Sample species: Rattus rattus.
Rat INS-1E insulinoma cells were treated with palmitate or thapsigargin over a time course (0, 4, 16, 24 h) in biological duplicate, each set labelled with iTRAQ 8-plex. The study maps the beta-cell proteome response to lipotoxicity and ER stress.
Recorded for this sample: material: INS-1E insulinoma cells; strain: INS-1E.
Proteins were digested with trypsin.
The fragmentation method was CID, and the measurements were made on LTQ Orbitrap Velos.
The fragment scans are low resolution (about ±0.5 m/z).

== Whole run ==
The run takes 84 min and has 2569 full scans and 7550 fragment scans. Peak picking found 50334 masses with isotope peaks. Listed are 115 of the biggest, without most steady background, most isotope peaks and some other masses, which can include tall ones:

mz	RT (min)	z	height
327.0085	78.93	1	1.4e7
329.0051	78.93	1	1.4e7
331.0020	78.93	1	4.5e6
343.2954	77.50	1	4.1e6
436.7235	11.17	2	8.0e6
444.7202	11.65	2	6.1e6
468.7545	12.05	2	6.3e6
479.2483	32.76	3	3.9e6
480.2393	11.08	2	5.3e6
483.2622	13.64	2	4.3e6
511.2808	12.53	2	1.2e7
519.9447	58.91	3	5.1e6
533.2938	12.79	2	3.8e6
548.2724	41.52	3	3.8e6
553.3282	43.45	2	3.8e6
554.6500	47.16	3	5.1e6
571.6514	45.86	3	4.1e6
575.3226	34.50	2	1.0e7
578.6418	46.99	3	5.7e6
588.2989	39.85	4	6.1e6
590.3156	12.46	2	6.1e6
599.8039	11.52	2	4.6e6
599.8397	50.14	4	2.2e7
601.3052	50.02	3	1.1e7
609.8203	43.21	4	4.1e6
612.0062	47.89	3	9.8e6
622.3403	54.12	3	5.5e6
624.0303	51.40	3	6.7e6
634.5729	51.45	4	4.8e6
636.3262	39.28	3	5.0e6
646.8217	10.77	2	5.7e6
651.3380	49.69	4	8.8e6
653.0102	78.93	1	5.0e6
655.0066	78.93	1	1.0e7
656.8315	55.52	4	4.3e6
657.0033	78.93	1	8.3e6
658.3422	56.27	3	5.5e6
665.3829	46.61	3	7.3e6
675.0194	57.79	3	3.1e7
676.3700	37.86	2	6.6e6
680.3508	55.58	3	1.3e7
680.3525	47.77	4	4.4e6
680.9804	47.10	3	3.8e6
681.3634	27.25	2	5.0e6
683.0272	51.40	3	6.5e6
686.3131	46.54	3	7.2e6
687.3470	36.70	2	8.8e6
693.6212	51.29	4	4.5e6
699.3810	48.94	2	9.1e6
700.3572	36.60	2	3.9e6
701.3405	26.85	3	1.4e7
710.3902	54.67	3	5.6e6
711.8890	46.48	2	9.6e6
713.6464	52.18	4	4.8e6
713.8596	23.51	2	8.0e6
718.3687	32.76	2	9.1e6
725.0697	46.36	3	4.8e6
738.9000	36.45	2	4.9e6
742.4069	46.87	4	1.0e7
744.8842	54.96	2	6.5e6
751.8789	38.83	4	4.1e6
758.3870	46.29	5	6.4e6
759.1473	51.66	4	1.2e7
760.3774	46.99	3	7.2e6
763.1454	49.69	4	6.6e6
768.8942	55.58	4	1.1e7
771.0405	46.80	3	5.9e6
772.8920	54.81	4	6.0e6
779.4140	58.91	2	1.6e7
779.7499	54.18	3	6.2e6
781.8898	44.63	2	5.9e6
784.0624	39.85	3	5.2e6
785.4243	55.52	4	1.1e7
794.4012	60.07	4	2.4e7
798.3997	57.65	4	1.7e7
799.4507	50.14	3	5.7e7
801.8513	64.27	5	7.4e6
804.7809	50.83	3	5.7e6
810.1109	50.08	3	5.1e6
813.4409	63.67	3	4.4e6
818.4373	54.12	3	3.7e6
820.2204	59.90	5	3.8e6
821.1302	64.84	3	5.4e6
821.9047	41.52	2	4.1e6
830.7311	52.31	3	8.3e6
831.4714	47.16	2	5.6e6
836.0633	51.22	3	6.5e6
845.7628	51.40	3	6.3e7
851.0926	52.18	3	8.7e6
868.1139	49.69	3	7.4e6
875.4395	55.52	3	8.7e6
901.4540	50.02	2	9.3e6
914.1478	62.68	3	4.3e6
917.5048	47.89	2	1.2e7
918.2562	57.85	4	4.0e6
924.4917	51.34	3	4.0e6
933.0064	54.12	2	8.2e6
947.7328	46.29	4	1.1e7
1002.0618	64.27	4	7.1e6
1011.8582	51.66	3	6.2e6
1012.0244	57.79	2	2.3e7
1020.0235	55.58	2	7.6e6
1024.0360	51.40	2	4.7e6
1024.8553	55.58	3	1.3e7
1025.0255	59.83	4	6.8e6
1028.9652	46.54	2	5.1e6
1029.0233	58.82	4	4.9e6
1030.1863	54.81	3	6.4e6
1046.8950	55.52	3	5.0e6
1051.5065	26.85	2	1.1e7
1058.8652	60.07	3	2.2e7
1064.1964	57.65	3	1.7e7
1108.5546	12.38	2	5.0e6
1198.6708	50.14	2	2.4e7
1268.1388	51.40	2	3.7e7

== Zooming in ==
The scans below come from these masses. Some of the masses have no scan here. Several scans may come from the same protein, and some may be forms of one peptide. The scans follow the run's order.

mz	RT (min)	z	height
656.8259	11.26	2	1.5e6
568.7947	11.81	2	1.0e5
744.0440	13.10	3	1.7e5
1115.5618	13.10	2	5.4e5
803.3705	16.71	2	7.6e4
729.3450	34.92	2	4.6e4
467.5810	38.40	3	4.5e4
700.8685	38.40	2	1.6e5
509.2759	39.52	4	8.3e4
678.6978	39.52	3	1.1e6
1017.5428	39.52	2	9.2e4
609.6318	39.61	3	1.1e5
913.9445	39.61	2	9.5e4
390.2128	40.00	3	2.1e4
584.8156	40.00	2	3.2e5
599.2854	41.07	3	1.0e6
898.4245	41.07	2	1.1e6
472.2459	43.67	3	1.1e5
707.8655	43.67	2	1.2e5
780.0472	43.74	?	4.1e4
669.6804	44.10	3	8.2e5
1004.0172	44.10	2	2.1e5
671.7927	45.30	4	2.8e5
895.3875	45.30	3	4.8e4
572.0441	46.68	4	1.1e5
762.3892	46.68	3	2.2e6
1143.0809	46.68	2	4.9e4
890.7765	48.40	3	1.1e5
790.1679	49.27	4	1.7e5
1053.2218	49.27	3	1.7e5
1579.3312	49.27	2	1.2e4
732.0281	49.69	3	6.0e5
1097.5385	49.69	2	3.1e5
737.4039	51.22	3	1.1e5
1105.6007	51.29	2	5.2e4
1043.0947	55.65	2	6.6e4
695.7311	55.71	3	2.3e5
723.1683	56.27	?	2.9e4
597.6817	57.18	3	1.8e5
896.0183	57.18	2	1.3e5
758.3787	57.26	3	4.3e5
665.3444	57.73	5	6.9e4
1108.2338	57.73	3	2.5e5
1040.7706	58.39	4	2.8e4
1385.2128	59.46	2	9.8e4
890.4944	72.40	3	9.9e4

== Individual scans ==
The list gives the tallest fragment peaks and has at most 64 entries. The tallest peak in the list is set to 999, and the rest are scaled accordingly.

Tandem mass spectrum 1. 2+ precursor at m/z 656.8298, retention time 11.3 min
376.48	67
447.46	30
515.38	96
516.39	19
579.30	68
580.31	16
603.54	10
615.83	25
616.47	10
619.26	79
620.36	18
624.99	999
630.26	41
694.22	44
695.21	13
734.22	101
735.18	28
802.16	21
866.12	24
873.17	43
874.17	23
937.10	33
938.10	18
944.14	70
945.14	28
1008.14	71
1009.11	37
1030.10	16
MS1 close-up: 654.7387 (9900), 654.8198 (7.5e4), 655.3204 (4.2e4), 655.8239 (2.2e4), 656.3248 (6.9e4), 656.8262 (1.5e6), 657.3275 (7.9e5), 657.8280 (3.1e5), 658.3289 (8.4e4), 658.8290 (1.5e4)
First choice: (itraq8)-AAGDDM(ox)GTVR
Estimated probability: 90%
Next best: none in contention
From: non-specific serine/threonine protein kinase (Stk4, A0A8I5Y708, Rattus norvegicus)
Assignments: 579.30 y5, 694.22 y6, 866.12 y8, 619.26 b4, 734.22 b5, 580.31 y5 13C, 620.36 b4 13C, 695.21 y6 13C, 735.18 b5 13C

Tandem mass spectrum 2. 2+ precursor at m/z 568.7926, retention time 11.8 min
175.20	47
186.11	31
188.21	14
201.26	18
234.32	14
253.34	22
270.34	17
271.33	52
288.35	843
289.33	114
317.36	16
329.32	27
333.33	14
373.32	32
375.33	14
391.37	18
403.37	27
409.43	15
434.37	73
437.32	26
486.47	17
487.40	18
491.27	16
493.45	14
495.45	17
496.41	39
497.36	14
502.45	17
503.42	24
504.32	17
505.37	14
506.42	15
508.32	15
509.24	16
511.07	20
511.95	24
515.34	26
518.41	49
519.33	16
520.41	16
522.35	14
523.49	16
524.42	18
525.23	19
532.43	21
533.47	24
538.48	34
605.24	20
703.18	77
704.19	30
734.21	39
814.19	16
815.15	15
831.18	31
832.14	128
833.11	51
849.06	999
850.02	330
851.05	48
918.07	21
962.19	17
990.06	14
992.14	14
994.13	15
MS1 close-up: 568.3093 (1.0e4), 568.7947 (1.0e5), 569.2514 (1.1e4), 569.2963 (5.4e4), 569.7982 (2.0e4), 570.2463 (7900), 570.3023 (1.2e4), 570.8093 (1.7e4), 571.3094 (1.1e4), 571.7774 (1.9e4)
First choice: (itraq8)-EGNEDIR
Estimated probability: 99%
Next best: none in contention
From: Syntaxin-18 (Stx18, Q68FW4, Rattus norvegicus)
Assignments: 175.20 y1, 288.35 y2, 403.37 y3, 532.43 y4, 434.37 b1, 605.24 b3, 271.33 y2-17, 515.34 y4-17, 832.14 b5-17, 833.11 b5-17 13C

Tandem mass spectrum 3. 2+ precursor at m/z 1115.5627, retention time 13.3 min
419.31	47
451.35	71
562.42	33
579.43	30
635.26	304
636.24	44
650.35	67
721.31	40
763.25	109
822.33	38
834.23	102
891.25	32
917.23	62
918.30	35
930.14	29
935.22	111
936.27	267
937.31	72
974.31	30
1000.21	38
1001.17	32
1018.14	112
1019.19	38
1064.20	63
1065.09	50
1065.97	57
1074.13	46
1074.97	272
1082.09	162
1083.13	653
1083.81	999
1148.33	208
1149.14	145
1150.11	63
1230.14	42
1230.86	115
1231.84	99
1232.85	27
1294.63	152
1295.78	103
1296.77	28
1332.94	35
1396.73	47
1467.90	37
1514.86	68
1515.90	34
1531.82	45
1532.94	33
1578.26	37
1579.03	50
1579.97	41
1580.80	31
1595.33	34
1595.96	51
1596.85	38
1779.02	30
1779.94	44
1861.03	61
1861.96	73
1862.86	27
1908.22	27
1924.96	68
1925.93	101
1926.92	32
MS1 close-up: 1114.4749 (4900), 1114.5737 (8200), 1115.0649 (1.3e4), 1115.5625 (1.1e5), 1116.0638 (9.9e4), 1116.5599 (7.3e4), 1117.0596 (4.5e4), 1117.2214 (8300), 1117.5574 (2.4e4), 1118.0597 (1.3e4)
First choice: (itraq8)-NTDQATM(ox)PDNTAAQK(itraq8)
Estimated probability: 99%
Next best: none in contention
From: Myosin heavy chain 14 (Myh14, A0A8I6A9A3, Rattus norvegicus)
Assignments: 451.35 y1, 579.43 y2, 650.35 y3, 721.31 y4, 822.33 y5, 936.27 y6, 1148.33 y8, 1396.73 y10, 419.31 b1, 635.26 b3, 763.25 b4, 834.23 b5, 935.22 b6, 1082.09 b7, 1294.63 b9, 917.23 b6-18, 636.24 b3 13C, 937.31 y6 13C, 1149.14 y8 13C, 1295.78 b9 13C

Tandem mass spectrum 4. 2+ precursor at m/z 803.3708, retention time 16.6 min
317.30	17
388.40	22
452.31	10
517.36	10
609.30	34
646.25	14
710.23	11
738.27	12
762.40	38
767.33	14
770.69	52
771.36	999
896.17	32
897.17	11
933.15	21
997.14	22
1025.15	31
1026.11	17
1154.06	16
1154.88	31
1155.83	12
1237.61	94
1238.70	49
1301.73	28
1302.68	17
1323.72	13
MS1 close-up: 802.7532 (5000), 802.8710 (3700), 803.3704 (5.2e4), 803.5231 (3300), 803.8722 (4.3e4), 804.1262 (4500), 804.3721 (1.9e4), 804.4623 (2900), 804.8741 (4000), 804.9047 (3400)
First choice: (itraq8)-M(ox)EESAEYEAAR
Estimated probability: 90%
Next best: none in contention
From: Transcriptional adaptor 2B (Tada2b, F7EYV9, Rattus norvegicus)
Assignments: 609.30 y5, 896.17 y8, 1025.15 y9, 710.23 b3, 997.14 b6, 897.17 y8 13C, 1026.11 y9 13C

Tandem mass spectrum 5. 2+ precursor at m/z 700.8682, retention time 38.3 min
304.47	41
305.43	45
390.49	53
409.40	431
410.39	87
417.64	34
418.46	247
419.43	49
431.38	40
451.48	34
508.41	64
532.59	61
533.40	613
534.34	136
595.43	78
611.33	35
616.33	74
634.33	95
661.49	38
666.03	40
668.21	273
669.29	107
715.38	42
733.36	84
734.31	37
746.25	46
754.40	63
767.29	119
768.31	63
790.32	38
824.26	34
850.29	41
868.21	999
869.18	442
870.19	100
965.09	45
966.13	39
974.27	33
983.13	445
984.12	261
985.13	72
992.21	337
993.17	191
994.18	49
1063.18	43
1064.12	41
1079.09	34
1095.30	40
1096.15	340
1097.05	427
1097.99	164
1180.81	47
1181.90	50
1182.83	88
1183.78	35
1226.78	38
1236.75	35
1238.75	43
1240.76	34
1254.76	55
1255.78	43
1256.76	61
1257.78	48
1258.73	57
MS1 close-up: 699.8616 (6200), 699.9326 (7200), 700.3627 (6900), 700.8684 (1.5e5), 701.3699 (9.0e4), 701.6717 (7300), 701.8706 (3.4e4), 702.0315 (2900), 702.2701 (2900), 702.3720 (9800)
First choice: (itraq8)-LDTVGSDAYR
Estimated probability: 99%
Next best: none in contention
From: Prostaglandin F2 receptor negative regulator (Ptgfrn, Q62786, Rattus norvegicus)
Assignments: 409.40 y3, 611.33 y5, 668.21 y6, 767.29 y7, 868.21 y8, 983.13 y9, 418.46 b1, 533.40 b2, 634.33 b3, 733.36 b4, 790.32 b5, 992.21 b7, 850.29 y8-18, 616.33 b3-18, 715.38 b4-18, 410.39 y3 13C, 419.43 b1 13C, 534.34 b2 13C, 669.29 y6 13C, 734.31 b4 13C, 768.31 y7 13C, 869.18 y8 13C, 984.12 y9 13C, 993.17 b7 13C

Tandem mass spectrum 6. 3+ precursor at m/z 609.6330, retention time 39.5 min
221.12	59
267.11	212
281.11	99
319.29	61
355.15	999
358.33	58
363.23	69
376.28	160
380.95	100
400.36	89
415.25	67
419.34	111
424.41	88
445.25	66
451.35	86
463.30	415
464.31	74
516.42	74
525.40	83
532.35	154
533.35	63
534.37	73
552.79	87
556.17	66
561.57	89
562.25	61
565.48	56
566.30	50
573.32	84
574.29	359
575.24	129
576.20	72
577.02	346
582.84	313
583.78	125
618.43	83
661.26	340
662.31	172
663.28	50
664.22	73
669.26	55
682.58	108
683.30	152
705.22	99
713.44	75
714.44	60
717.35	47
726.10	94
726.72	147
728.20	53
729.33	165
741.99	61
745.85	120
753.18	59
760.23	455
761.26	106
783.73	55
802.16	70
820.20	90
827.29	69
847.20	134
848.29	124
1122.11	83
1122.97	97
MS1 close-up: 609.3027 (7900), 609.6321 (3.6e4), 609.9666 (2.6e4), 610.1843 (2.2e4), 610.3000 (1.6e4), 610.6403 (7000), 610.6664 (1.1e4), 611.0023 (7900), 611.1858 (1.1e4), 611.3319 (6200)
First choice: (itraq8)-NLEVSC(cam)DLESGGSR
Estimated probability: 99%
Next best: none in contention
From: Tankyrase 1 binding protein 1 (Tnks1bp1, D3ZF26, Rattus norvegicus)
Assignments: 319.29 y3, 376.28 y4, 463.30 y5, 705.22 y7, 820.20 y8, 534.37 y10(2+), 419.34 b1, 532.35 b2, 661.26 b3, 760.23 b4, 424.41 b5(2+), 561.57 b7(2+), 618.43 b8(2+), 683.30 b9(2+), 726.72 b10(2+), 445.25 y5-18, 525.40 y10-18(2+), 552.79 b7-18(2+), 717.35 b10-18(2+), 745.85 b11-18(2+), 464.31 y5 13C, 533.35 b2 13C, 662.31 b3 13C, 761.26 b4 13C

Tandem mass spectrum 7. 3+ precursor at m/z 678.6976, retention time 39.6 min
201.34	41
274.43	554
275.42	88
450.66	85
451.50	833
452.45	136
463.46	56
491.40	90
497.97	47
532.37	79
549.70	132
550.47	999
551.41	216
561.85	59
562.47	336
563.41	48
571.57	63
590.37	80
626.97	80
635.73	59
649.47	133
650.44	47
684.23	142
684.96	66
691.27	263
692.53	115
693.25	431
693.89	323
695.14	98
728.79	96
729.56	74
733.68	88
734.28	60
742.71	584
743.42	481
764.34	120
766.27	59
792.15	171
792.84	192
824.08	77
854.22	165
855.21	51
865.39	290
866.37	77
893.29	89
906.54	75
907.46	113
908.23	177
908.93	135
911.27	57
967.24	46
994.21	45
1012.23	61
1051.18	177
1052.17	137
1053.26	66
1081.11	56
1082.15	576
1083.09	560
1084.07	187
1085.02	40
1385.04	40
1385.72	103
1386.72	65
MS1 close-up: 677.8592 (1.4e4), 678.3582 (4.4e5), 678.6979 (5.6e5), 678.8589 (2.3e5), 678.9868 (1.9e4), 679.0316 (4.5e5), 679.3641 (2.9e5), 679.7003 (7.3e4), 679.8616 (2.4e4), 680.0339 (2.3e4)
First choice: (itraq8)-SAVEYGTEEDVVK(itraq8)
Estimated probability: 99%
Next best: none in contention
From: Neurobeachin (Nbea, A0A8I6AP41, Rattus norvegicus)
Assignments: 451.50 y1, 550.47 y2, 649.47 y3, 764.34 y4, 463.46 b2, 691.27 b4, 571.57 b8(2+), 635.73 b9(2+), 1385.72 b10, 693.25 b10(2+), 742.71 b11(2+), 792.84 b12(2+), 532.37 y2-18, 497.97 b7-18(2+), 626.97 b9-18(2+), 562.47 b3 or y7(2+), 452.45 y1 13C, 551.41 y2 13C, 650.44 y3 13C, 1386.72 b10 13C

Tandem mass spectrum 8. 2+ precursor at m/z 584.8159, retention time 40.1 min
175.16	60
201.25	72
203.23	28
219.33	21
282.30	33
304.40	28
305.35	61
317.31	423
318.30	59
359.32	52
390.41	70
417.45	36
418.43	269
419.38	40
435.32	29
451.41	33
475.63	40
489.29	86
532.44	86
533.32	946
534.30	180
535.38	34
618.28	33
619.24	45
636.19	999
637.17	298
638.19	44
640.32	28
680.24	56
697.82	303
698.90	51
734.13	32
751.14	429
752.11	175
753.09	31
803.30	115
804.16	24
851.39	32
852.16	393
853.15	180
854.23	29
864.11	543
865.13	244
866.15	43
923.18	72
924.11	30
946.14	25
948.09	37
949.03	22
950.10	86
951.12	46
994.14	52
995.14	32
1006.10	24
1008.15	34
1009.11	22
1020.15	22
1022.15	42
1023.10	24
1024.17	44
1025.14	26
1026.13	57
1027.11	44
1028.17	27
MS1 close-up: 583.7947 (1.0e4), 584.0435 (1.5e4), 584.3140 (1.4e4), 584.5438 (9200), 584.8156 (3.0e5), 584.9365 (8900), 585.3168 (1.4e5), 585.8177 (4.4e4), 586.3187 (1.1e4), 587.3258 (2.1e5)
First choice: (itraq8)-IDFGDAAR
Estimated probability: 99%
Next best: none in contention
From: Guanine nucleotide-binding protein G(i) subunit alpha-1 (Gnai1, P10824, Rattus norvegicus)
Assignments: 175.16 y1, 317.31 y3, 489.29 y5, 636.19 y6, 751.14 y7, 418.43 b1, 533.32 b2, 680.24 b3, 852.16 b5, 618.28 y6-18, 619.24 y6-17, 419.38 b1 13C, 534.30 b2 13C, 637.17 y6 13C, 752.11 y7 13C, 853.15 b5 13C

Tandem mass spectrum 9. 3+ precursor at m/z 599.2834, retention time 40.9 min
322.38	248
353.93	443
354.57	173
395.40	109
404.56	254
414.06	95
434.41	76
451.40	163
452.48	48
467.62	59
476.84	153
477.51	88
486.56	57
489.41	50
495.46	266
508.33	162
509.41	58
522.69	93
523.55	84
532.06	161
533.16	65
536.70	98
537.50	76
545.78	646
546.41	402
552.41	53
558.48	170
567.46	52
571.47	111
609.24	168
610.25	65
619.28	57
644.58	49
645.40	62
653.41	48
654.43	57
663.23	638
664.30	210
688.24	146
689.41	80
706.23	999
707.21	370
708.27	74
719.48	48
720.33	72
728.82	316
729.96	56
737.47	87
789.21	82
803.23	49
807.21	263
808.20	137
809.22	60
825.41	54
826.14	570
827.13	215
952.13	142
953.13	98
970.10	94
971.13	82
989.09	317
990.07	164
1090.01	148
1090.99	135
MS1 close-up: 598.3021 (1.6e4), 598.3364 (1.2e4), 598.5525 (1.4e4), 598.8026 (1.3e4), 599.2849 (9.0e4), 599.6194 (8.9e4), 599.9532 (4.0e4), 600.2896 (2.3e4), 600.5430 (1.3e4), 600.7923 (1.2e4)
First choice: (itraq8)-ENDYYTPTGEFR
Estimated probability: 99%
Next best: none in contention
From: Dolichyl-diphosphooligosaccharide--protein glycosyltransferase subunit STT3A (Stt3a, A0A8I6AND0, Rattus norvegicus)
Assignments: 508.33 y4, 609.24 y5, 706.23 y6, 353.93 y6(2+), 807.21 y7, 567.46 y9(2+), 663.23 b3, 826.14 b4, 545.78 b6(2+), 536.70 b6-18(2+), 728.82 b10-18(2+), 509.41 y4 13C, 610.25 y5 13C, 664.30 b3 13C, 707.21 y6 13C, 808.20 y7 13C, 827.13 b4 13C

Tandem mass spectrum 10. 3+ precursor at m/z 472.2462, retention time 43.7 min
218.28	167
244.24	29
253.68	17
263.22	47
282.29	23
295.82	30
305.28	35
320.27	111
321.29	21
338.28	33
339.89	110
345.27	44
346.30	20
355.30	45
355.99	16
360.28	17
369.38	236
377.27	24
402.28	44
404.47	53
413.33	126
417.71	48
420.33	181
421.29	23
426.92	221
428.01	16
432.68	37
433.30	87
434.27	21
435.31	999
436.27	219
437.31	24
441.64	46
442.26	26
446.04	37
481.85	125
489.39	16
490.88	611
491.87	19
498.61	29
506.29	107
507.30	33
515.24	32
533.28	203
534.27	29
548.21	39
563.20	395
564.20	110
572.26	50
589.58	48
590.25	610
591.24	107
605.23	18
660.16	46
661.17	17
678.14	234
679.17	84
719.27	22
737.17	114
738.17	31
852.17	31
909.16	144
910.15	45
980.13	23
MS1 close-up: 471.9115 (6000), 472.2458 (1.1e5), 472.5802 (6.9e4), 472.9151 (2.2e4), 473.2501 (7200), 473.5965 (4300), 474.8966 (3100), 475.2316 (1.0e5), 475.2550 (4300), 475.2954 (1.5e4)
First choice: (itraq8)-DLGFN(deam)GAPYR
Estimated probability: 99%
Next best: none in contention
From: FACT complex subunit (Supt16h, D4A4J0, Rattus norvegicus)
Assignments: 338.28 y2, 435.31 y3, 218.28 y3(2+), 506.29 y4, 563.20 y5, 282.29 y5(2+), 678.14 y6, 339.89 y6(2+), 413.33 y7(2+), 441.64 y8(2+), 420.33 b1, 533.28 b2, 590.25 b3, 737.17 b4, 369.38 b4(2+), 426.92 b5(2+), 909.16 b6, 490.88 b7(2+), 515.24 b2-18, 572.26 b3-18, 719.27 b4-18, 481.85 b7-18(2+), 421.29 b1 13C, 436.27 y3 13C, 507.30 y4 13C, 534.27 b2 13C, 564.20 y5 13C, 591.24 b3 13C, 679.17 y6 13C, 738.17 b4 13C, 910.15 b6 13C

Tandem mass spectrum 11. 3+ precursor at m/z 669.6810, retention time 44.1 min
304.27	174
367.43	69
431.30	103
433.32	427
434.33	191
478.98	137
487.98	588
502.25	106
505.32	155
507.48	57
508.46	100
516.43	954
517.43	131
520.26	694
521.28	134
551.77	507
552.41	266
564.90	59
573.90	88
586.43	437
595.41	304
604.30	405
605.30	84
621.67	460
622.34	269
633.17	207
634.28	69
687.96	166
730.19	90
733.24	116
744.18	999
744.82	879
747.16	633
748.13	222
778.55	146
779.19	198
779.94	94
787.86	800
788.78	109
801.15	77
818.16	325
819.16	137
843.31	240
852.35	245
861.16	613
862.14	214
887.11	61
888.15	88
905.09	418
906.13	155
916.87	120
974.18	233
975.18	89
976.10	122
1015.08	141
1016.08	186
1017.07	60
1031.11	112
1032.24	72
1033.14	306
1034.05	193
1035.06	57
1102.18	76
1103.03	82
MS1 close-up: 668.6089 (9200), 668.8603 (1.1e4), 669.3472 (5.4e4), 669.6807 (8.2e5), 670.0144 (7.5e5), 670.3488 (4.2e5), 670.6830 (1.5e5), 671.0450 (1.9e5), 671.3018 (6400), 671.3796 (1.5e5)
First choice: (itraq8)-EAVEQLGASANLSEER
Estimated probability: 99%
Next best: none in contention
From: COMM domain-containing protein 5 (Commd5, Q9ERR2, Rattus norvegicus)
Assignments: 520.26 y4, 633.17 y5, 747.16 y6, 818.16 y7, 905.09 y8, 976.10 y9, 1033.14 y10, 573.90 y11(2+), 604.30 b3, 733.24 b4, 861.16 b5, 974.18 b6, 1102.18 b8, 551.77 b8(2+), 595.41 b9(2+), 687.96 b11(2+), 744.18 b12(2+), 787.86 b13(2+), 852.35 b14(2+), 916.87 b15(2+), 730.19 y6-17, 801.15 y7-17, 887.11 y8-18, 621.67 b10-18(2+), 843.31 b5-18 or b14-18(2+), 521.28 y4 13C, 605.30 b3 13C, 634.28 y5 13C, 748.13 y6 13C, 819.16 y7 13C, 862.14 b5 13C, 906.13 y8 13C, 975.18 b6 13C, 1034.05 y10 13C

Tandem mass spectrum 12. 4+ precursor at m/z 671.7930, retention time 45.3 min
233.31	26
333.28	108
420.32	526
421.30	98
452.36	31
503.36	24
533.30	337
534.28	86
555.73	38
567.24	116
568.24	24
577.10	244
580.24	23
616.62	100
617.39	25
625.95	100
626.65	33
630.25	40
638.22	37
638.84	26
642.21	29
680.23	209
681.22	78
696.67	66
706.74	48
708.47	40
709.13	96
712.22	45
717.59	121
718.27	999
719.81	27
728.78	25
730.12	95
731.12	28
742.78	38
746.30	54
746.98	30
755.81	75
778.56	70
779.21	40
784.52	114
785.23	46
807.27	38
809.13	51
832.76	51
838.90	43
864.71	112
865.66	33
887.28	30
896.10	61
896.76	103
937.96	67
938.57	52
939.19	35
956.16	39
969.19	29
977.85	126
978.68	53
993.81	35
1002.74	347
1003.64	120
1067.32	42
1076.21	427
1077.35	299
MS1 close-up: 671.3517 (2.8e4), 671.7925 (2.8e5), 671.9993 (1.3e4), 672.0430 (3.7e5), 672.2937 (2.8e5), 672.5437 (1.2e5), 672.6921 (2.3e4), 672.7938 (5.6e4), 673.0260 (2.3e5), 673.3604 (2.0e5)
First choice: (itraq8)-M(ox)DYYDSDHHEDFEFISGTR
Estimated probability: 99%
Next best: none in contention
From: Bifunctional 3'-phosphoadenosine 5'-phosphosulfate synthase 1 (Papss1, A0A0G2K0L0, Rattus norvegicus)
Assignments: 333.28 y3, 420.32 y4, 533.30 y5, 680.23 y6, 838.90 y14(2+), 896.76 y15(2+), 977.85 y16(2+), 452.36 b1, 567.24 b2, 730.12 b3, 742.78 b9(2+), 807.27 b10(2+), 864.71 b11(2+), 577.10 b11(3+), 625.95 b12(3+), 1002.74 b13(2+), 1076.21 b14(2+), 718.27 b14(3+), 421.30 y4 13C, 534.28 y5 13C, 568.24 b2 13C, 681.22 y6 13C, 731.12 b3 13C

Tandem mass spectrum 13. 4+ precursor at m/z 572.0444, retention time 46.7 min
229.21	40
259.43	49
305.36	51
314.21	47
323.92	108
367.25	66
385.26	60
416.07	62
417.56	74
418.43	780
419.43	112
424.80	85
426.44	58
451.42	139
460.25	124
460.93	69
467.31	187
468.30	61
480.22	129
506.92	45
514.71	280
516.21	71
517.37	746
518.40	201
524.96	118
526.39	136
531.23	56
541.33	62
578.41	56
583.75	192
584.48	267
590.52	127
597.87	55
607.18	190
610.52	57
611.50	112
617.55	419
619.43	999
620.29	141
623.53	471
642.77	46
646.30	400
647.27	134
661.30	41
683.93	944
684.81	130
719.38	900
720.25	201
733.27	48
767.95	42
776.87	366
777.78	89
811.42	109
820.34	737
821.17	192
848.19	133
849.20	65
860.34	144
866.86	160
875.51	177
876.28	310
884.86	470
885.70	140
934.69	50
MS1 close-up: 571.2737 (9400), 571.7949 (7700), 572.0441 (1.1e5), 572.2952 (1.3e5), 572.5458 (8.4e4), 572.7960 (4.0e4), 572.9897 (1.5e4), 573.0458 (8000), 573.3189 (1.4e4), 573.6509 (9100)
First choice: (itraq8)-LVESDAEADTVREVYER
Estimated probability: 99%
Next best: none in contention
From: Crooked neck-like protein 1 (Crnkl1, P63155, Rattus norvegicus)
Assignments: 467.31 y3, 426.44 y6(2+), 526.39 y8(2+), 583.75 y9(2+), 619.43 y10(2+), 683.93 y11(2+), 719.38 y12(2+), 480.22 y12(3+), 776.87 y13(2+), 820.34 y14(2+), 884.86 y15(2+), 590.52 y15(3+), 934.69 y16(2+), 623.53 y16(3+), 418.43 b1, 517.37 b2, 646.30 b3, 860.34 b13(2+), 617.55 b9(2+) or y16-18(3+), 419.43 b1 13C, 468.30 y3 13C, 518.40 b2 13C, 647.27 b3 13C

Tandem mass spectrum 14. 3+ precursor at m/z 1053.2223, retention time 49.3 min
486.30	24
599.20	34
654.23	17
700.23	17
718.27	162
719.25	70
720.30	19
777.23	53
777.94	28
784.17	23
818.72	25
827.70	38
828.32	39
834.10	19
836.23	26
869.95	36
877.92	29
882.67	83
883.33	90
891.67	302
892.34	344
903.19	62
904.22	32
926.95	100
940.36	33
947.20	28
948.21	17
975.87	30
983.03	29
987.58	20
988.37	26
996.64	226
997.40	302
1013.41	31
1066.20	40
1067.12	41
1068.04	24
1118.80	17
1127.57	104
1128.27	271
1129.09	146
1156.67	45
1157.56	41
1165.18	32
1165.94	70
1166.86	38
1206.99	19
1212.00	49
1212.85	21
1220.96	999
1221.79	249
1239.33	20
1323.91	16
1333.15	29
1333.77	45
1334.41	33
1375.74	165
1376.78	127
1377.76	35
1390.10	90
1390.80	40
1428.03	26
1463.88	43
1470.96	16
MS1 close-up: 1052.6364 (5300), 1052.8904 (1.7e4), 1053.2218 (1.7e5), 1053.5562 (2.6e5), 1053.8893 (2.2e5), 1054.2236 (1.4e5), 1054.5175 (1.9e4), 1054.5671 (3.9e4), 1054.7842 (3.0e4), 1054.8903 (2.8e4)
First choice: (itraq8)-K(itraq8)EEEQATETQPIVYAPISASSASI
Estimated probability: 90%
Next best: none in contention
From: Clathrin heavy chain (Cltc, A0ABK0LMT5, Rattus norvegicus)
Assignments: 1375.74 y14, 892.34 b10(2+), 997.40 b12(2+), 1128.27 b14(2+), 1376.78 y14 13C

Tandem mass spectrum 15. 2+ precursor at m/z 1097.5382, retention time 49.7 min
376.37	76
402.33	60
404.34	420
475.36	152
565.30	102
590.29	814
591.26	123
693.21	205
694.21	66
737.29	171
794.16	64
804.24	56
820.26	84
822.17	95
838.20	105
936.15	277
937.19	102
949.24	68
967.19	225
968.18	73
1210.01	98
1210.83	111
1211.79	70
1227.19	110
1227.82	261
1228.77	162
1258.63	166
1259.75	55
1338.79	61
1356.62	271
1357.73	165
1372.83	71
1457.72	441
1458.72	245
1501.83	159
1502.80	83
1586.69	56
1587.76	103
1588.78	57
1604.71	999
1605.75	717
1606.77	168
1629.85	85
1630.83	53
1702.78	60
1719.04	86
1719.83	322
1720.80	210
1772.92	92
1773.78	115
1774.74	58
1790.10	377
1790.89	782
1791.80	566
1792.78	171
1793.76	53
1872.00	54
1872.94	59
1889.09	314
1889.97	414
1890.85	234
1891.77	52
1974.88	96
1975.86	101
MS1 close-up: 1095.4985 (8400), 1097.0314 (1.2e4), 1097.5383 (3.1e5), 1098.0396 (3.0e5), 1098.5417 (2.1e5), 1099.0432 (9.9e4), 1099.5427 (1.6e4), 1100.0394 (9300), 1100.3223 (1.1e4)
First choice: (itraq8)-VADFTEQYNEQYGAVR
Estimated probability: 99%
Next best: none in contention
From: RNA-binding protein 4B (Rbm4b, Q64LC9, Rattus norvegicus)
Assignments: 402.33 y4, 565.30 y5, 693.21 y6, 822.17 y7, 936.15 y8, 1227.82 y10, 1356.62 y11, 1457.72 y12, 1604.71 y13, 1719.83 y14, 1790.89 y15, 404.34 b1, 475.36 b2, 590.29 b3, 737.29 b4, 838.20 b5, 1258.63 b8, 1372.83 b9, 1501.83 b10, 1629.85 b11, 804.24 y7-18, 1338.79 y11-18, 1586.69 y13-18, 1587.76 y13-17, 1702.78 y14-17, 1772.92 y15-18, 1773.78 y15-17, 820.26 b5-18, 949.24 b6-18, 376.37 a1, 591.26 b3 13C, 694.21 y6 13C, 937.19 y8 13C, 1228.77 y10 13C, 1259.75 b8 13C, 1357.73 y11 13C, 1458.72 y12 13C, 1502.80 b10 13C, 1588.78 y13-17 13C, 1605.75 y13 13C, 1630.83 b11 13C, 1720.80 y14 13C, 1791.80 y15 13C

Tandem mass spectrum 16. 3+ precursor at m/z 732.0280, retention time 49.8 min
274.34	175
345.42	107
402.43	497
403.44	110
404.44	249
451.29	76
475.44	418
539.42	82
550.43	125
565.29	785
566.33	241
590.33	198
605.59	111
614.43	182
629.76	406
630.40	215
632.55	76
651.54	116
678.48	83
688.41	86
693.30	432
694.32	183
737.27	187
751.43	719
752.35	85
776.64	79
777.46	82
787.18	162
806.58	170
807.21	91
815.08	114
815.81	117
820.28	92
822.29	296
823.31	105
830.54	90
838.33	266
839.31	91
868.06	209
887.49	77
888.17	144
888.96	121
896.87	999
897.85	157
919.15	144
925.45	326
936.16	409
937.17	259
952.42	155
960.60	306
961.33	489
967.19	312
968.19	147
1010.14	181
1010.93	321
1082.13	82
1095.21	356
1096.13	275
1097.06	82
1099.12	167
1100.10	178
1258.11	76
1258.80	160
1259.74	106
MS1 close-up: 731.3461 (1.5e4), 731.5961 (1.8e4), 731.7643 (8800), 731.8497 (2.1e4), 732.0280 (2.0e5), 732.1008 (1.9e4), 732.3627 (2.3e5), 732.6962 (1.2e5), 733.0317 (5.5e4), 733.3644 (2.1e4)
Same neutral mass as scan 15, in a different charge state and at about the same time. Shared peaks include that scan's b3, b4, b5, y4, y5, y6, y7 and y8.
First choice: (itraq8)-VADFTEQYNEQYGAVR
Estimated probability: 99%
Next best: none in contention
From: RNA-binding protein 4B (Rbm4b, Q64LC9, Rattus norvegicus)
Assignments: 402.43 y4, 565.29 y5, 693.30 y6, 822.29 y7, 936.16 y8, 550.43 y9(2+), 614.43 y10(2+), 475.44 b2, 590.33 b3, 737.27 b4, 838.33 b5, 967.19 b6, 629.76 b8(2+), 751.43 b10(2+), 815.81 b11(2+), 896.87 b12(2+), 925.45 b13(2+), 961.33 b14(2+), 1010.93 b15(2+), 820.28 b5-18, 403.44 y4 13C, 566.33 y5 13C, 694.32 y6 13C, 823.31 y7 13C, 839.31 b5 13C, 937.17 y8 13C, 968.19 b6 13C

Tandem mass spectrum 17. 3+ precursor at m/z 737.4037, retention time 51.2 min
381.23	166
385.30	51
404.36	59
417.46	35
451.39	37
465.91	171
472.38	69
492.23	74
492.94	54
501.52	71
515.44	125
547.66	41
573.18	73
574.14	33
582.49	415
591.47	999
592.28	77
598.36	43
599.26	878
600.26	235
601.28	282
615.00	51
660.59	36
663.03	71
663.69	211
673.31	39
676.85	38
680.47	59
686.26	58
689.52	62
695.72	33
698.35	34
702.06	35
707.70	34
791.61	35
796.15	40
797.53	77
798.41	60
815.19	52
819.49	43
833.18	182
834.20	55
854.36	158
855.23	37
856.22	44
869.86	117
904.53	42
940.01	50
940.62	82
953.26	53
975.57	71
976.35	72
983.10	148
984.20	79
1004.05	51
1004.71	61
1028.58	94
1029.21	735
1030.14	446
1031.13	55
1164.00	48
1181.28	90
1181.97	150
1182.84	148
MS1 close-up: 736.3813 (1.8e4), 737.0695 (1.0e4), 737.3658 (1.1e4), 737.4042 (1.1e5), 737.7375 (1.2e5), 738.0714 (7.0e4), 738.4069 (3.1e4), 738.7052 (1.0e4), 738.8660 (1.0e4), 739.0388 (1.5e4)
First choice: (itraq8)-VGEQDPVPTPAELTSPIR
Estimated probability: 99%
Next best: none in contention
From: RCG57450 (rCG_57450, A6JH59, Rattus norvegicus)
Assignments: 573.18 y5, 686.26 y6, 983.10 y9, 492.23 y9(2+), 1181.28 y11, 591.47 y11(2+), 833.18 b5, 1029.21 b7, 869.86 b14(2+), 574.14 y5 13C, 834.20 b5 13C, 984.20 y9 13C, 1030.14 b7 13C

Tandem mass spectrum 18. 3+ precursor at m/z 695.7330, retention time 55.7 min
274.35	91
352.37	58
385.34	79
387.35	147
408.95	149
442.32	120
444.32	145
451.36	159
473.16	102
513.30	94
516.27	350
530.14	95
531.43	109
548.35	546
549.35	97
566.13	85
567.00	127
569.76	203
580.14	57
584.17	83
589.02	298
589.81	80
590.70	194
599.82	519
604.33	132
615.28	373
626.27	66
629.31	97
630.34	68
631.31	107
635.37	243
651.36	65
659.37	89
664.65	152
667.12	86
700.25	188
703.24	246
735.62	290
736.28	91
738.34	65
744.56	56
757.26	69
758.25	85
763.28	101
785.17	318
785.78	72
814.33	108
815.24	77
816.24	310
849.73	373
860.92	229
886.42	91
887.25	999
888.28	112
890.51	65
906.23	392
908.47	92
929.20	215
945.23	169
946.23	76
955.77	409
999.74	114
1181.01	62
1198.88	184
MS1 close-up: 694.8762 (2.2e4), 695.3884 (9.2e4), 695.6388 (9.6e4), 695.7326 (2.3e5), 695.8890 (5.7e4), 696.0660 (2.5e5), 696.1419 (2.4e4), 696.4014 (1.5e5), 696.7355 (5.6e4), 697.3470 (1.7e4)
First choice: (itraq8)-VAEVIAPTADGAAVELVR
Estimated probability: 99%
Next best: none in contention
From: RIMS binding protein 2 (Rimbp2, D4A2L1, Rattus norvegicus)
Assignments: 387.35 y3, 516.27 y4, 615.28 y5, 757.26 y7, 814.33 y8, 929.20 y9, 599.82 y12(2+), 635.37 y13(2+), 604.33 b3, 703.24 b4, 816.24 b5, 887.25 b6, 664.65 b11(2+), 700.25 b12(2+), 736.28 b13(2+), 785.17 b14(2+), 849.73 b15(2+), 906.23 b16(2+), 955.77 b17(2+), 626.27 y13-18(2+), 569.76 b9-18(2+), 888.28 b6 13C

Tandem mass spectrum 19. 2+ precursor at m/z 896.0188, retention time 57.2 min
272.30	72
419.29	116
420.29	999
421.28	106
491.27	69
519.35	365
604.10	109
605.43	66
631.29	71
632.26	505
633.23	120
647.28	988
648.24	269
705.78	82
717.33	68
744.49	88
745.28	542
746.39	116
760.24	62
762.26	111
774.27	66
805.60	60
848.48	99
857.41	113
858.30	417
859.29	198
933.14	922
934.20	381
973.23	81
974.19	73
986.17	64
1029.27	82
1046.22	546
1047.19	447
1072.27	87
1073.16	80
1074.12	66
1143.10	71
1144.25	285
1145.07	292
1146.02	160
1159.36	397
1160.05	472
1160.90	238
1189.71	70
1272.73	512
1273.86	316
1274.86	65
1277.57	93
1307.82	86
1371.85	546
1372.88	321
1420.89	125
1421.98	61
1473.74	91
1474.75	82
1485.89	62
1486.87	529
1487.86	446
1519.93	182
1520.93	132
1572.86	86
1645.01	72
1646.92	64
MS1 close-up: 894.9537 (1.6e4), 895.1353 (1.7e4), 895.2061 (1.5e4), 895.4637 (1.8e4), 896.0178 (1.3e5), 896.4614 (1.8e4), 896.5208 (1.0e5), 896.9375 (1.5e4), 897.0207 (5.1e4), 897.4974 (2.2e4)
First choice: (itraq8)-DVLLLGNDYIVPR
Estimated probability: 99%
Next best: none in contention
From: Hepatocyte nuclear factor 4-alpha (Hnf4a, P22449, Rattus norvegicus)
Assignments: 272.30 y2, 647.28 y5, 762.26 y6, 933.14 y8, 1046.22 y9, 1159.36 y10, 1272.73 y11, 1371.85 y12, 420.29 b1, 519.35 b2, 632.26 b3, 745.28 b4, 858.30 b5, 1307.82 b9, 1420.89 b10, 1519.93 b11, 491.27 a2, 604.10 a3, 717.33 a4, 1029.27 b7 or y9-17, 421.28 b1 13C, 633.23 b3 13C, 648.24 y5 13C, 746.39 b4 13C, 859.29 b5 13C, 934.20 y8 13C, 1047.19 y9 13C, 1273.86 y11 13C, 1372.88 y12 13C, 1421.98 b10 13C, 1520.93 b11 13C

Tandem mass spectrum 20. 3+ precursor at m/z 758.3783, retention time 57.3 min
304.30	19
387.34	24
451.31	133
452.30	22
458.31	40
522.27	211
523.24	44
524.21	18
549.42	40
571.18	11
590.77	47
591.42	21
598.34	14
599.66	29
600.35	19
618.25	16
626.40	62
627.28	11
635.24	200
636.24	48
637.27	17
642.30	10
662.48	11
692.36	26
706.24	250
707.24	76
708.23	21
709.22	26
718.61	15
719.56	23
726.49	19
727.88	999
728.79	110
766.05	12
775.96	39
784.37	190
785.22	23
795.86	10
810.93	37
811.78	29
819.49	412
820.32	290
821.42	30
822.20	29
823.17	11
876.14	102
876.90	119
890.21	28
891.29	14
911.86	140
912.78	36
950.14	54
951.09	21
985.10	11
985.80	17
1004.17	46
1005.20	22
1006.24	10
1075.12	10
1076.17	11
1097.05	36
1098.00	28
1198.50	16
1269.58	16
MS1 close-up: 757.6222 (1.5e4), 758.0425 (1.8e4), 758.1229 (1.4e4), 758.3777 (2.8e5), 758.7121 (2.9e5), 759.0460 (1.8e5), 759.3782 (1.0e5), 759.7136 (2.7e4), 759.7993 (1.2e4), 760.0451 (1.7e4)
First choice: (itraq8)-DEC(cam)LQFTANALALAM(ox)ER
Estimated probability: 99%
Next best: none in contention
From: Proteasome subunit beta type-6 (Psmb6, P28073, Rattus norvegicus)
Assignments: 451.31 y3, 522.27 y4, 635.24 y5, 706.24 y6, 819.49 y7, 890.21 y8, 709.22 b3, 1269.58 b8, 727.88 b10(2+), 784.37 b11(2+), 876.90 b13(2+), 911.86 b14(2+), 626.40 b8-18(2+), 810.93 b12-18(2+), 452.30 y3 13C, 523.24 y4 13C, 636.24 y5 13C, 707.24 y6 13C, 891.29 y8 13C

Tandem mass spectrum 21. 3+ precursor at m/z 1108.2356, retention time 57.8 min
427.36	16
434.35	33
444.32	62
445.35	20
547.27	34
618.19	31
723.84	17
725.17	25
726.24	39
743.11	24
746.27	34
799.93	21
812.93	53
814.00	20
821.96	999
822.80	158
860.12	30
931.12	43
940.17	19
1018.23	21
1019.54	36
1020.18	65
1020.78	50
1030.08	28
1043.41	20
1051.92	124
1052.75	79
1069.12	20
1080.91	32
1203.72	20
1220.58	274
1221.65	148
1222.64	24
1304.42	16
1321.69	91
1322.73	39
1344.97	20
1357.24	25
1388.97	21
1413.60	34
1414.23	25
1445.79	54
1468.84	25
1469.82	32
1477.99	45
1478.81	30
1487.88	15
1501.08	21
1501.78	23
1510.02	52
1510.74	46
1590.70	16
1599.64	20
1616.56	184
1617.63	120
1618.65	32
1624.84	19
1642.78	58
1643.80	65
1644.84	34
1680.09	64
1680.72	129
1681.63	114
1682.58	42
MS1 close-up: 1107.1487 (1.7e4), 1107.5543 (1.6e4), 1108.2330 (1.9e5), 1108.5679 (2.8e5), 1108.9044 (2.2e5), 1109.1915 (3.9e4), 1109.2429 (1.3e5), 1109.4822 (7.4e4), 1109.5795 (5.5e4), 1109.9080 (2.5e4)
First choice: (itraq8)-ELAQNASSDTPM(ox)DPVTFIQTLPSDLRR
Estimated probability: 99%
Next best: none in contention
From: E3 ubiquitin-protein ligase HUWE1 (Huwe1, P51593, Rattus norvegicus)
Assignments: 444.32 y3, 1642.78 y14, 1051.92 y18(2+), 1388.97 y25(2+), 434.35 b1, 547.27 b2, 618.19 b3, 746.27 b4, 1220.58 b9, 1321.69 b10, 1680.72 b13, 821.96 y14(2+) or y22(3+), 445.35 y3 13C, 1221.65 b9 13C, 1322.73 b10 13C, 1643.80 y14 13C, 1681.63 b13 13C

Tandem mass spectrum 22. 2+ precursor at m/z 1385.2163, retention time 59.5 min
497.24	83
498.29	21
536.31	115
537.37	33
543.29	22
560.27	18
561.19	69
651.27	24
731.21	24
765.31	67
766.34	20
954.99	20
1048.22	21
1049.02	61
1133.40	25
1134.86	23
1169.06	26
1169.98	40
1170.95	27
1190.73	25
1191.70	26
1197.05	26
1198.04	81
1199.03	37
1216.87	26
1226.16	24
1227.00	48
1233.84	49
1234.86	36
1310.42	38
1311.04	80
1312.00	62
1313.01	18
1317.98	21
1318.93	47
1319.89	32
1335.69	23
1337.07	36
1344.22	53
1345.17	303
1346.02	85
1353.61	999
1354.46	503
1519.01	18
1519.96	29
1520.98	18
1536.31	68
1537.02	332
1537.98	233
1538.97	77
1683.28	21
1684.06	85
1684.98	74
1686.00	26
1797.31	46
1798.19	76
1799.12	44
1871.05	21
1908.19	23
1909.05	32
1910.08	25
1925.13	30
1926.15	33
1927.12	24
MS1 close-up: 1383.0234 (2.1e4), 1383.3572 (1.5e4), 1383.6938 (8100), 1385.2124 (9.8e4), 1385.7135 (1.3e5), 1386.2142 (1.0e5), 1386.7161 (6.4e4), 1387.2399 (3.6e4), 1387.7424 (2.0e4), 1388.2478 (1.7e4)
First choice: (ac)-M(ox)EANGLGLQNFPELK(itraq8)NDTFLR
Estimated probability: 99%
Next best: none in contention
From: Uroporphyrinogen decarboxylase (Urod, A0A9K3Y7K6, Rattus norvegicus)
Assignments: 536.31 y4, 1198.04 y7, 1311.04 y8, 1537.02 y10, 1684.06 y11, 1798.19 y12, 561.19 b5, 1233.84 b11, 1519.01 y10-18, 1519.96 y10-17, 1908.19 y13-18, 543.29 b5-18, 537.37 y4 13C, 1199.03 y7 13C, 1234.86 b11 13C, 1312.00 y8 13C, 1520.98 y10-17 13C, 1537.98 y10 13C, 1684.98 y11 13C, 1799.12 y12 13C

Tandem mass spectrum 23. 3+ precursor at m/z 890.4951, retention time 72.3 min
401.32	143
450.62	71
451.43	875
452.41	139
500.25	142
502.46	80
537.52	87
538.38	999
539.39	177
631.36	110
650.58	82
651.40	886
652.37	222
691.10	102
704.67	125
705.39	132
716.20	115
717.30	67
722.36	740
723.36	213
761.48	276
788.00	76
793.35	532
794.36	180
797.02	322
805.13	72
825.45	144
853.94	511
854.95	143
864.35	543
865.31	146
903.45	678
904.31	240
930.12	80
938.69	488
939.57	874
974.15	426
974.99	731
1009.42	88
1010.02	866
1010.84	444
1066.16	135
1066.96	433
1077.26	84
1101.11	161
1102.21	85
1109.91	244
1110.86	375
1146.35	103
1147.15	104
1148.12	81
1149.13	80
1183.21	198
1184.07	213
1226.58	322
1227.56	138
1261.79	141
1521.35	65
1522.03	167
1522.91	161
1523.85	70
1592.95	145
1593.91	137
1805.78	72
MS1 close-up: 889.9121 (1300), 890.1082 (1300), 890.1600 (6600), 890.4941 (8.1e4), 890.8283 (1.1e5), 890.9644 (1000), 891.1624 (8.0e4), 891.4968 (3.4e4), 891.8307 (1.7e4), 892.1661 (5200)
First choice: none found

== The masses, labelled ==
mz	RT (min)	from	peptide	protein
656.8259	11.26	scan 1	(itraq8)-AAGDDM(ox)GTVR	Stk4
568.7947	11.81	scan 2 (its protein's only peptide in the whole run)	(itraq8)-EGNEDIR	Stx18 (rests on one peptide)
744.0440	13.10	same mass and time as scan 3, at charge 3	(itraq8)-NTDQATM(ox)PDNTAAQK(itraq8)	Myh14
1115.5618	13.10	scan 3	(itraq8)-NTDQATM(ox)PDNTAAQK(itraq8)	Myh14
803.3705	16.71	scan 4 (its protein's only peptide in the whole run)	(itraq8)-M(ox)EESAEYEAAR	Tada2b (rests on one peptide)
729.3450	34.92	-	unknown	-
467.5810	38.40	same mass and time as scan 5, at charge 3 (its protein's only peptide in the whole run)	(itraq8)-LDTVGSDAYR	Ptgfrn (rests on one peptide)
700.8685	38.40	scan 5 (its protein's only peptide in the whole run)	(itraq8)-LDTVGSDAYR	Ptgfrn (rests on one peptide)
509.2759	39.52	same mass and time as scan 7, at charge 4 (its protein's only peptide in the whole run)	(itraq8)-SAVEYGTEEDVVK(itraq8)	Nbea (rests on one peptide)
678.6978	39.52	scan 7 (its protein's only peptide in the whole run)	(itraq8)-SAVEYGTEEDVVK(itraq8)	Nbea (rests on one peptide)
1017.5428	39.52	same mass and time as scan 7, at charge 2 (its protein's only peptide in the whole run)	(itraq8)-SAVEYGTEEDVVK(itraq8)	Nbea (rests on one peptide)
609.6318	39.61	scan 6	(itraq8)-NLEVSC(cam)DLESGGSR	Tnks1bp1
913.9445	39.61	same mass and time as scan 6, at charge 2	(itraq8)-NLEVSC(cam)DLESGGSR	Tnks1bp1
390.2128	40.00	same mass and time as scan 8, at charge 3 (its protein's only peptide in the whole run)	(itraq8)-IDFGDAAR	Gnai1 (rests on one peptide)
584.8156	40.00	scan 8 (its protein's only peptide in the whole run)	(itraq8)-IDFGDAAR	Gnai1 (rests on one peptide)
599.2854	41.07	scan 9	(itraq8)-ENDYYTPTGEFR	Stt3a
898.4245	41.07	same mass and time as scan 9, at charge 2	(itraq8)-ENDYYTPTGEFR	Stt3a
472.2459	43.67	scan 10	(itraq8)-DLGFN(deam)GAPYR	Supt16h
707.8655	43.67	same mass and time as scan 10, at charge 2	(itraq8)-DLGFN(deam)GAPYR	Supt16h
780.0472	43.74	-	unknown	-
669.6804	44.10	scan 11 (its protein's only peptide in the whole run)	(itraq8)-EAVEQLGASANLSEER	Commd5 (rests on one peptide)
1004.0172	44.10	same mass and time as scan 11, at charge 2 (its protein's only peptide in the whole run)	(itraq8)-EAVEQLGASANLSEER	Commd5 (rests on one peptide)
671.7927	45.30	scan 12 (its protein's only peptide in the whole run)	(itraq8)-M(ox)DYYDSDHHEDFEFISGTR	Papss1 (rests on one peptide)
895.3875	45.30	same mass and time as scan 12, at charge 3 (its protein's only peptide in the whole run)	(itraq8)-M(ox)DYYDSDHHEDFEFISGTR	Papss1 (rests on one peptide)
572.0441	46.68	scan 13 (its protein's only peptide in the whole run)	(itraq8)-LVESDAEADTVREVYER	Crnkl1 (rests on one peptide)
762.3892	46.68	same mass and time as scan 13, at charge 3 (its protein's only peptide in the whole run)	(itraq8)-LVESDAEADTVREVYER	Crnkl1 (rests on one peptide)
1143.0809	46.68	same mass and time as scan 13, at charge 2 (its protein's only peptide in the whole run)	(itraq8)-LVESDAEADTVREVYER	Crnkl1 (rests on one peptide)
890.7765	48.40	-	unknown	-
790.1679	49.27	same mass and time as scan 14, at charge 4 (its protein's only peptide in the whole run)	(itraq8)-K(itraq8)EEEQATETQPIVYAPISASSASI	Cltc (rests on one peptide)
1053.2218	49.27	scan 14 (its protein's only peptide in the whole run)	(itraq8)-K(itraq8)EEEQATETQPIVYAPISASSASI	Cltc (rests on one peptide)
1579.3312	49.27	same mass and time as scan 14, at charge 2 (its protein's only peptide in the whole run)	(itraq8)-K(itraq8)EEEQATETQPIVYAPISASSASI	Cltc (rests on one peptide)
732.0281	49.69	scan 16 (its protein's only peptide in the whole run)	(itraq8)-VADFTEQYNEQYGAVR	Rbm4b (rests on one peptide)
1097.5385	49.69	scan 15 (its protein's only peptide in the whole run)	(itraq8)-VADFTEQYNEQYGAVR	Rbm4b (rests on one peptide)
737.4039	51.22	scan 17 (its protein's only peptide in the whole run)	(itraq8)-VGEQDPVPTPAELTSPIR	RCG57450 (A6JH59) (rests on one peptide)
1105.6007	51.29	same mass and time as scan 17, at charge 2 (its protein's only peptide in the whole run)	(itraq8)-VGEQDPVPTPAELTSPIR	RCG57450 (A6JH59) (rests on one peptide)
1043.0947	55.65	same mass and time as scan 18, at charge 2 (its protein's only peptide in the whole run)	(itraq8)-VAEVIAPTADGAAVELVR	Rimbp2 (rests on one peptide)
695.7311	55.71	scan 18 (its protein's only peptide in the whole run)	(itraq8)-VAEVIAPTADGAAVELVR	Rimbp2 (rests on one peptide)
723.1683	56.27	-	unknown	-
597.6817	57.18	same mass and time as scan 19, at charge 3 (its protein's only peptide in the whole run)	(itraq8)-DVLLLGNDYIVPR	Hnf4a (rests on one peptide)
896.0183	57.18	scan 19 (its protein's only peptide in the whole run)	(itraq8)-DVLLLGNDYIVPR	Hnf4a (rests on one peptide)
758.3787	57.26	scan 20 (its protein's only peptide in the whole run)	(itraq8)-DEC(cam)LQFTANALALAM(ox)ER	Psmb6 (rests on one peptide)
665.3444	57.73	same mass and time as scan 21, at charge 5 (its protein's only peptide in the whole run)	(itraq8)-ELAQNASSDTPM(ox)DPVTFIQTLPSDLRR	Huwe1 (rests on one peptide)
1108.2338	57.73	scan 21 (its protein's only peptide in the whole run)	(itraq8)-ELAQNASSDTPM(ox)DPVTFIQTLPSDLRR	Huwe1 (rests on one peptide)
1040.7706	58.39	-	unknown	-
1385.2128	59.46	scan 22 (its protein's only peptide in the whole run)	(ac)-M(ox)EANGLGLQNFPELK(itraq8)NDTFLR	Urod (rests on one peptide)
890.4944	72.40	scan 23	unknown	-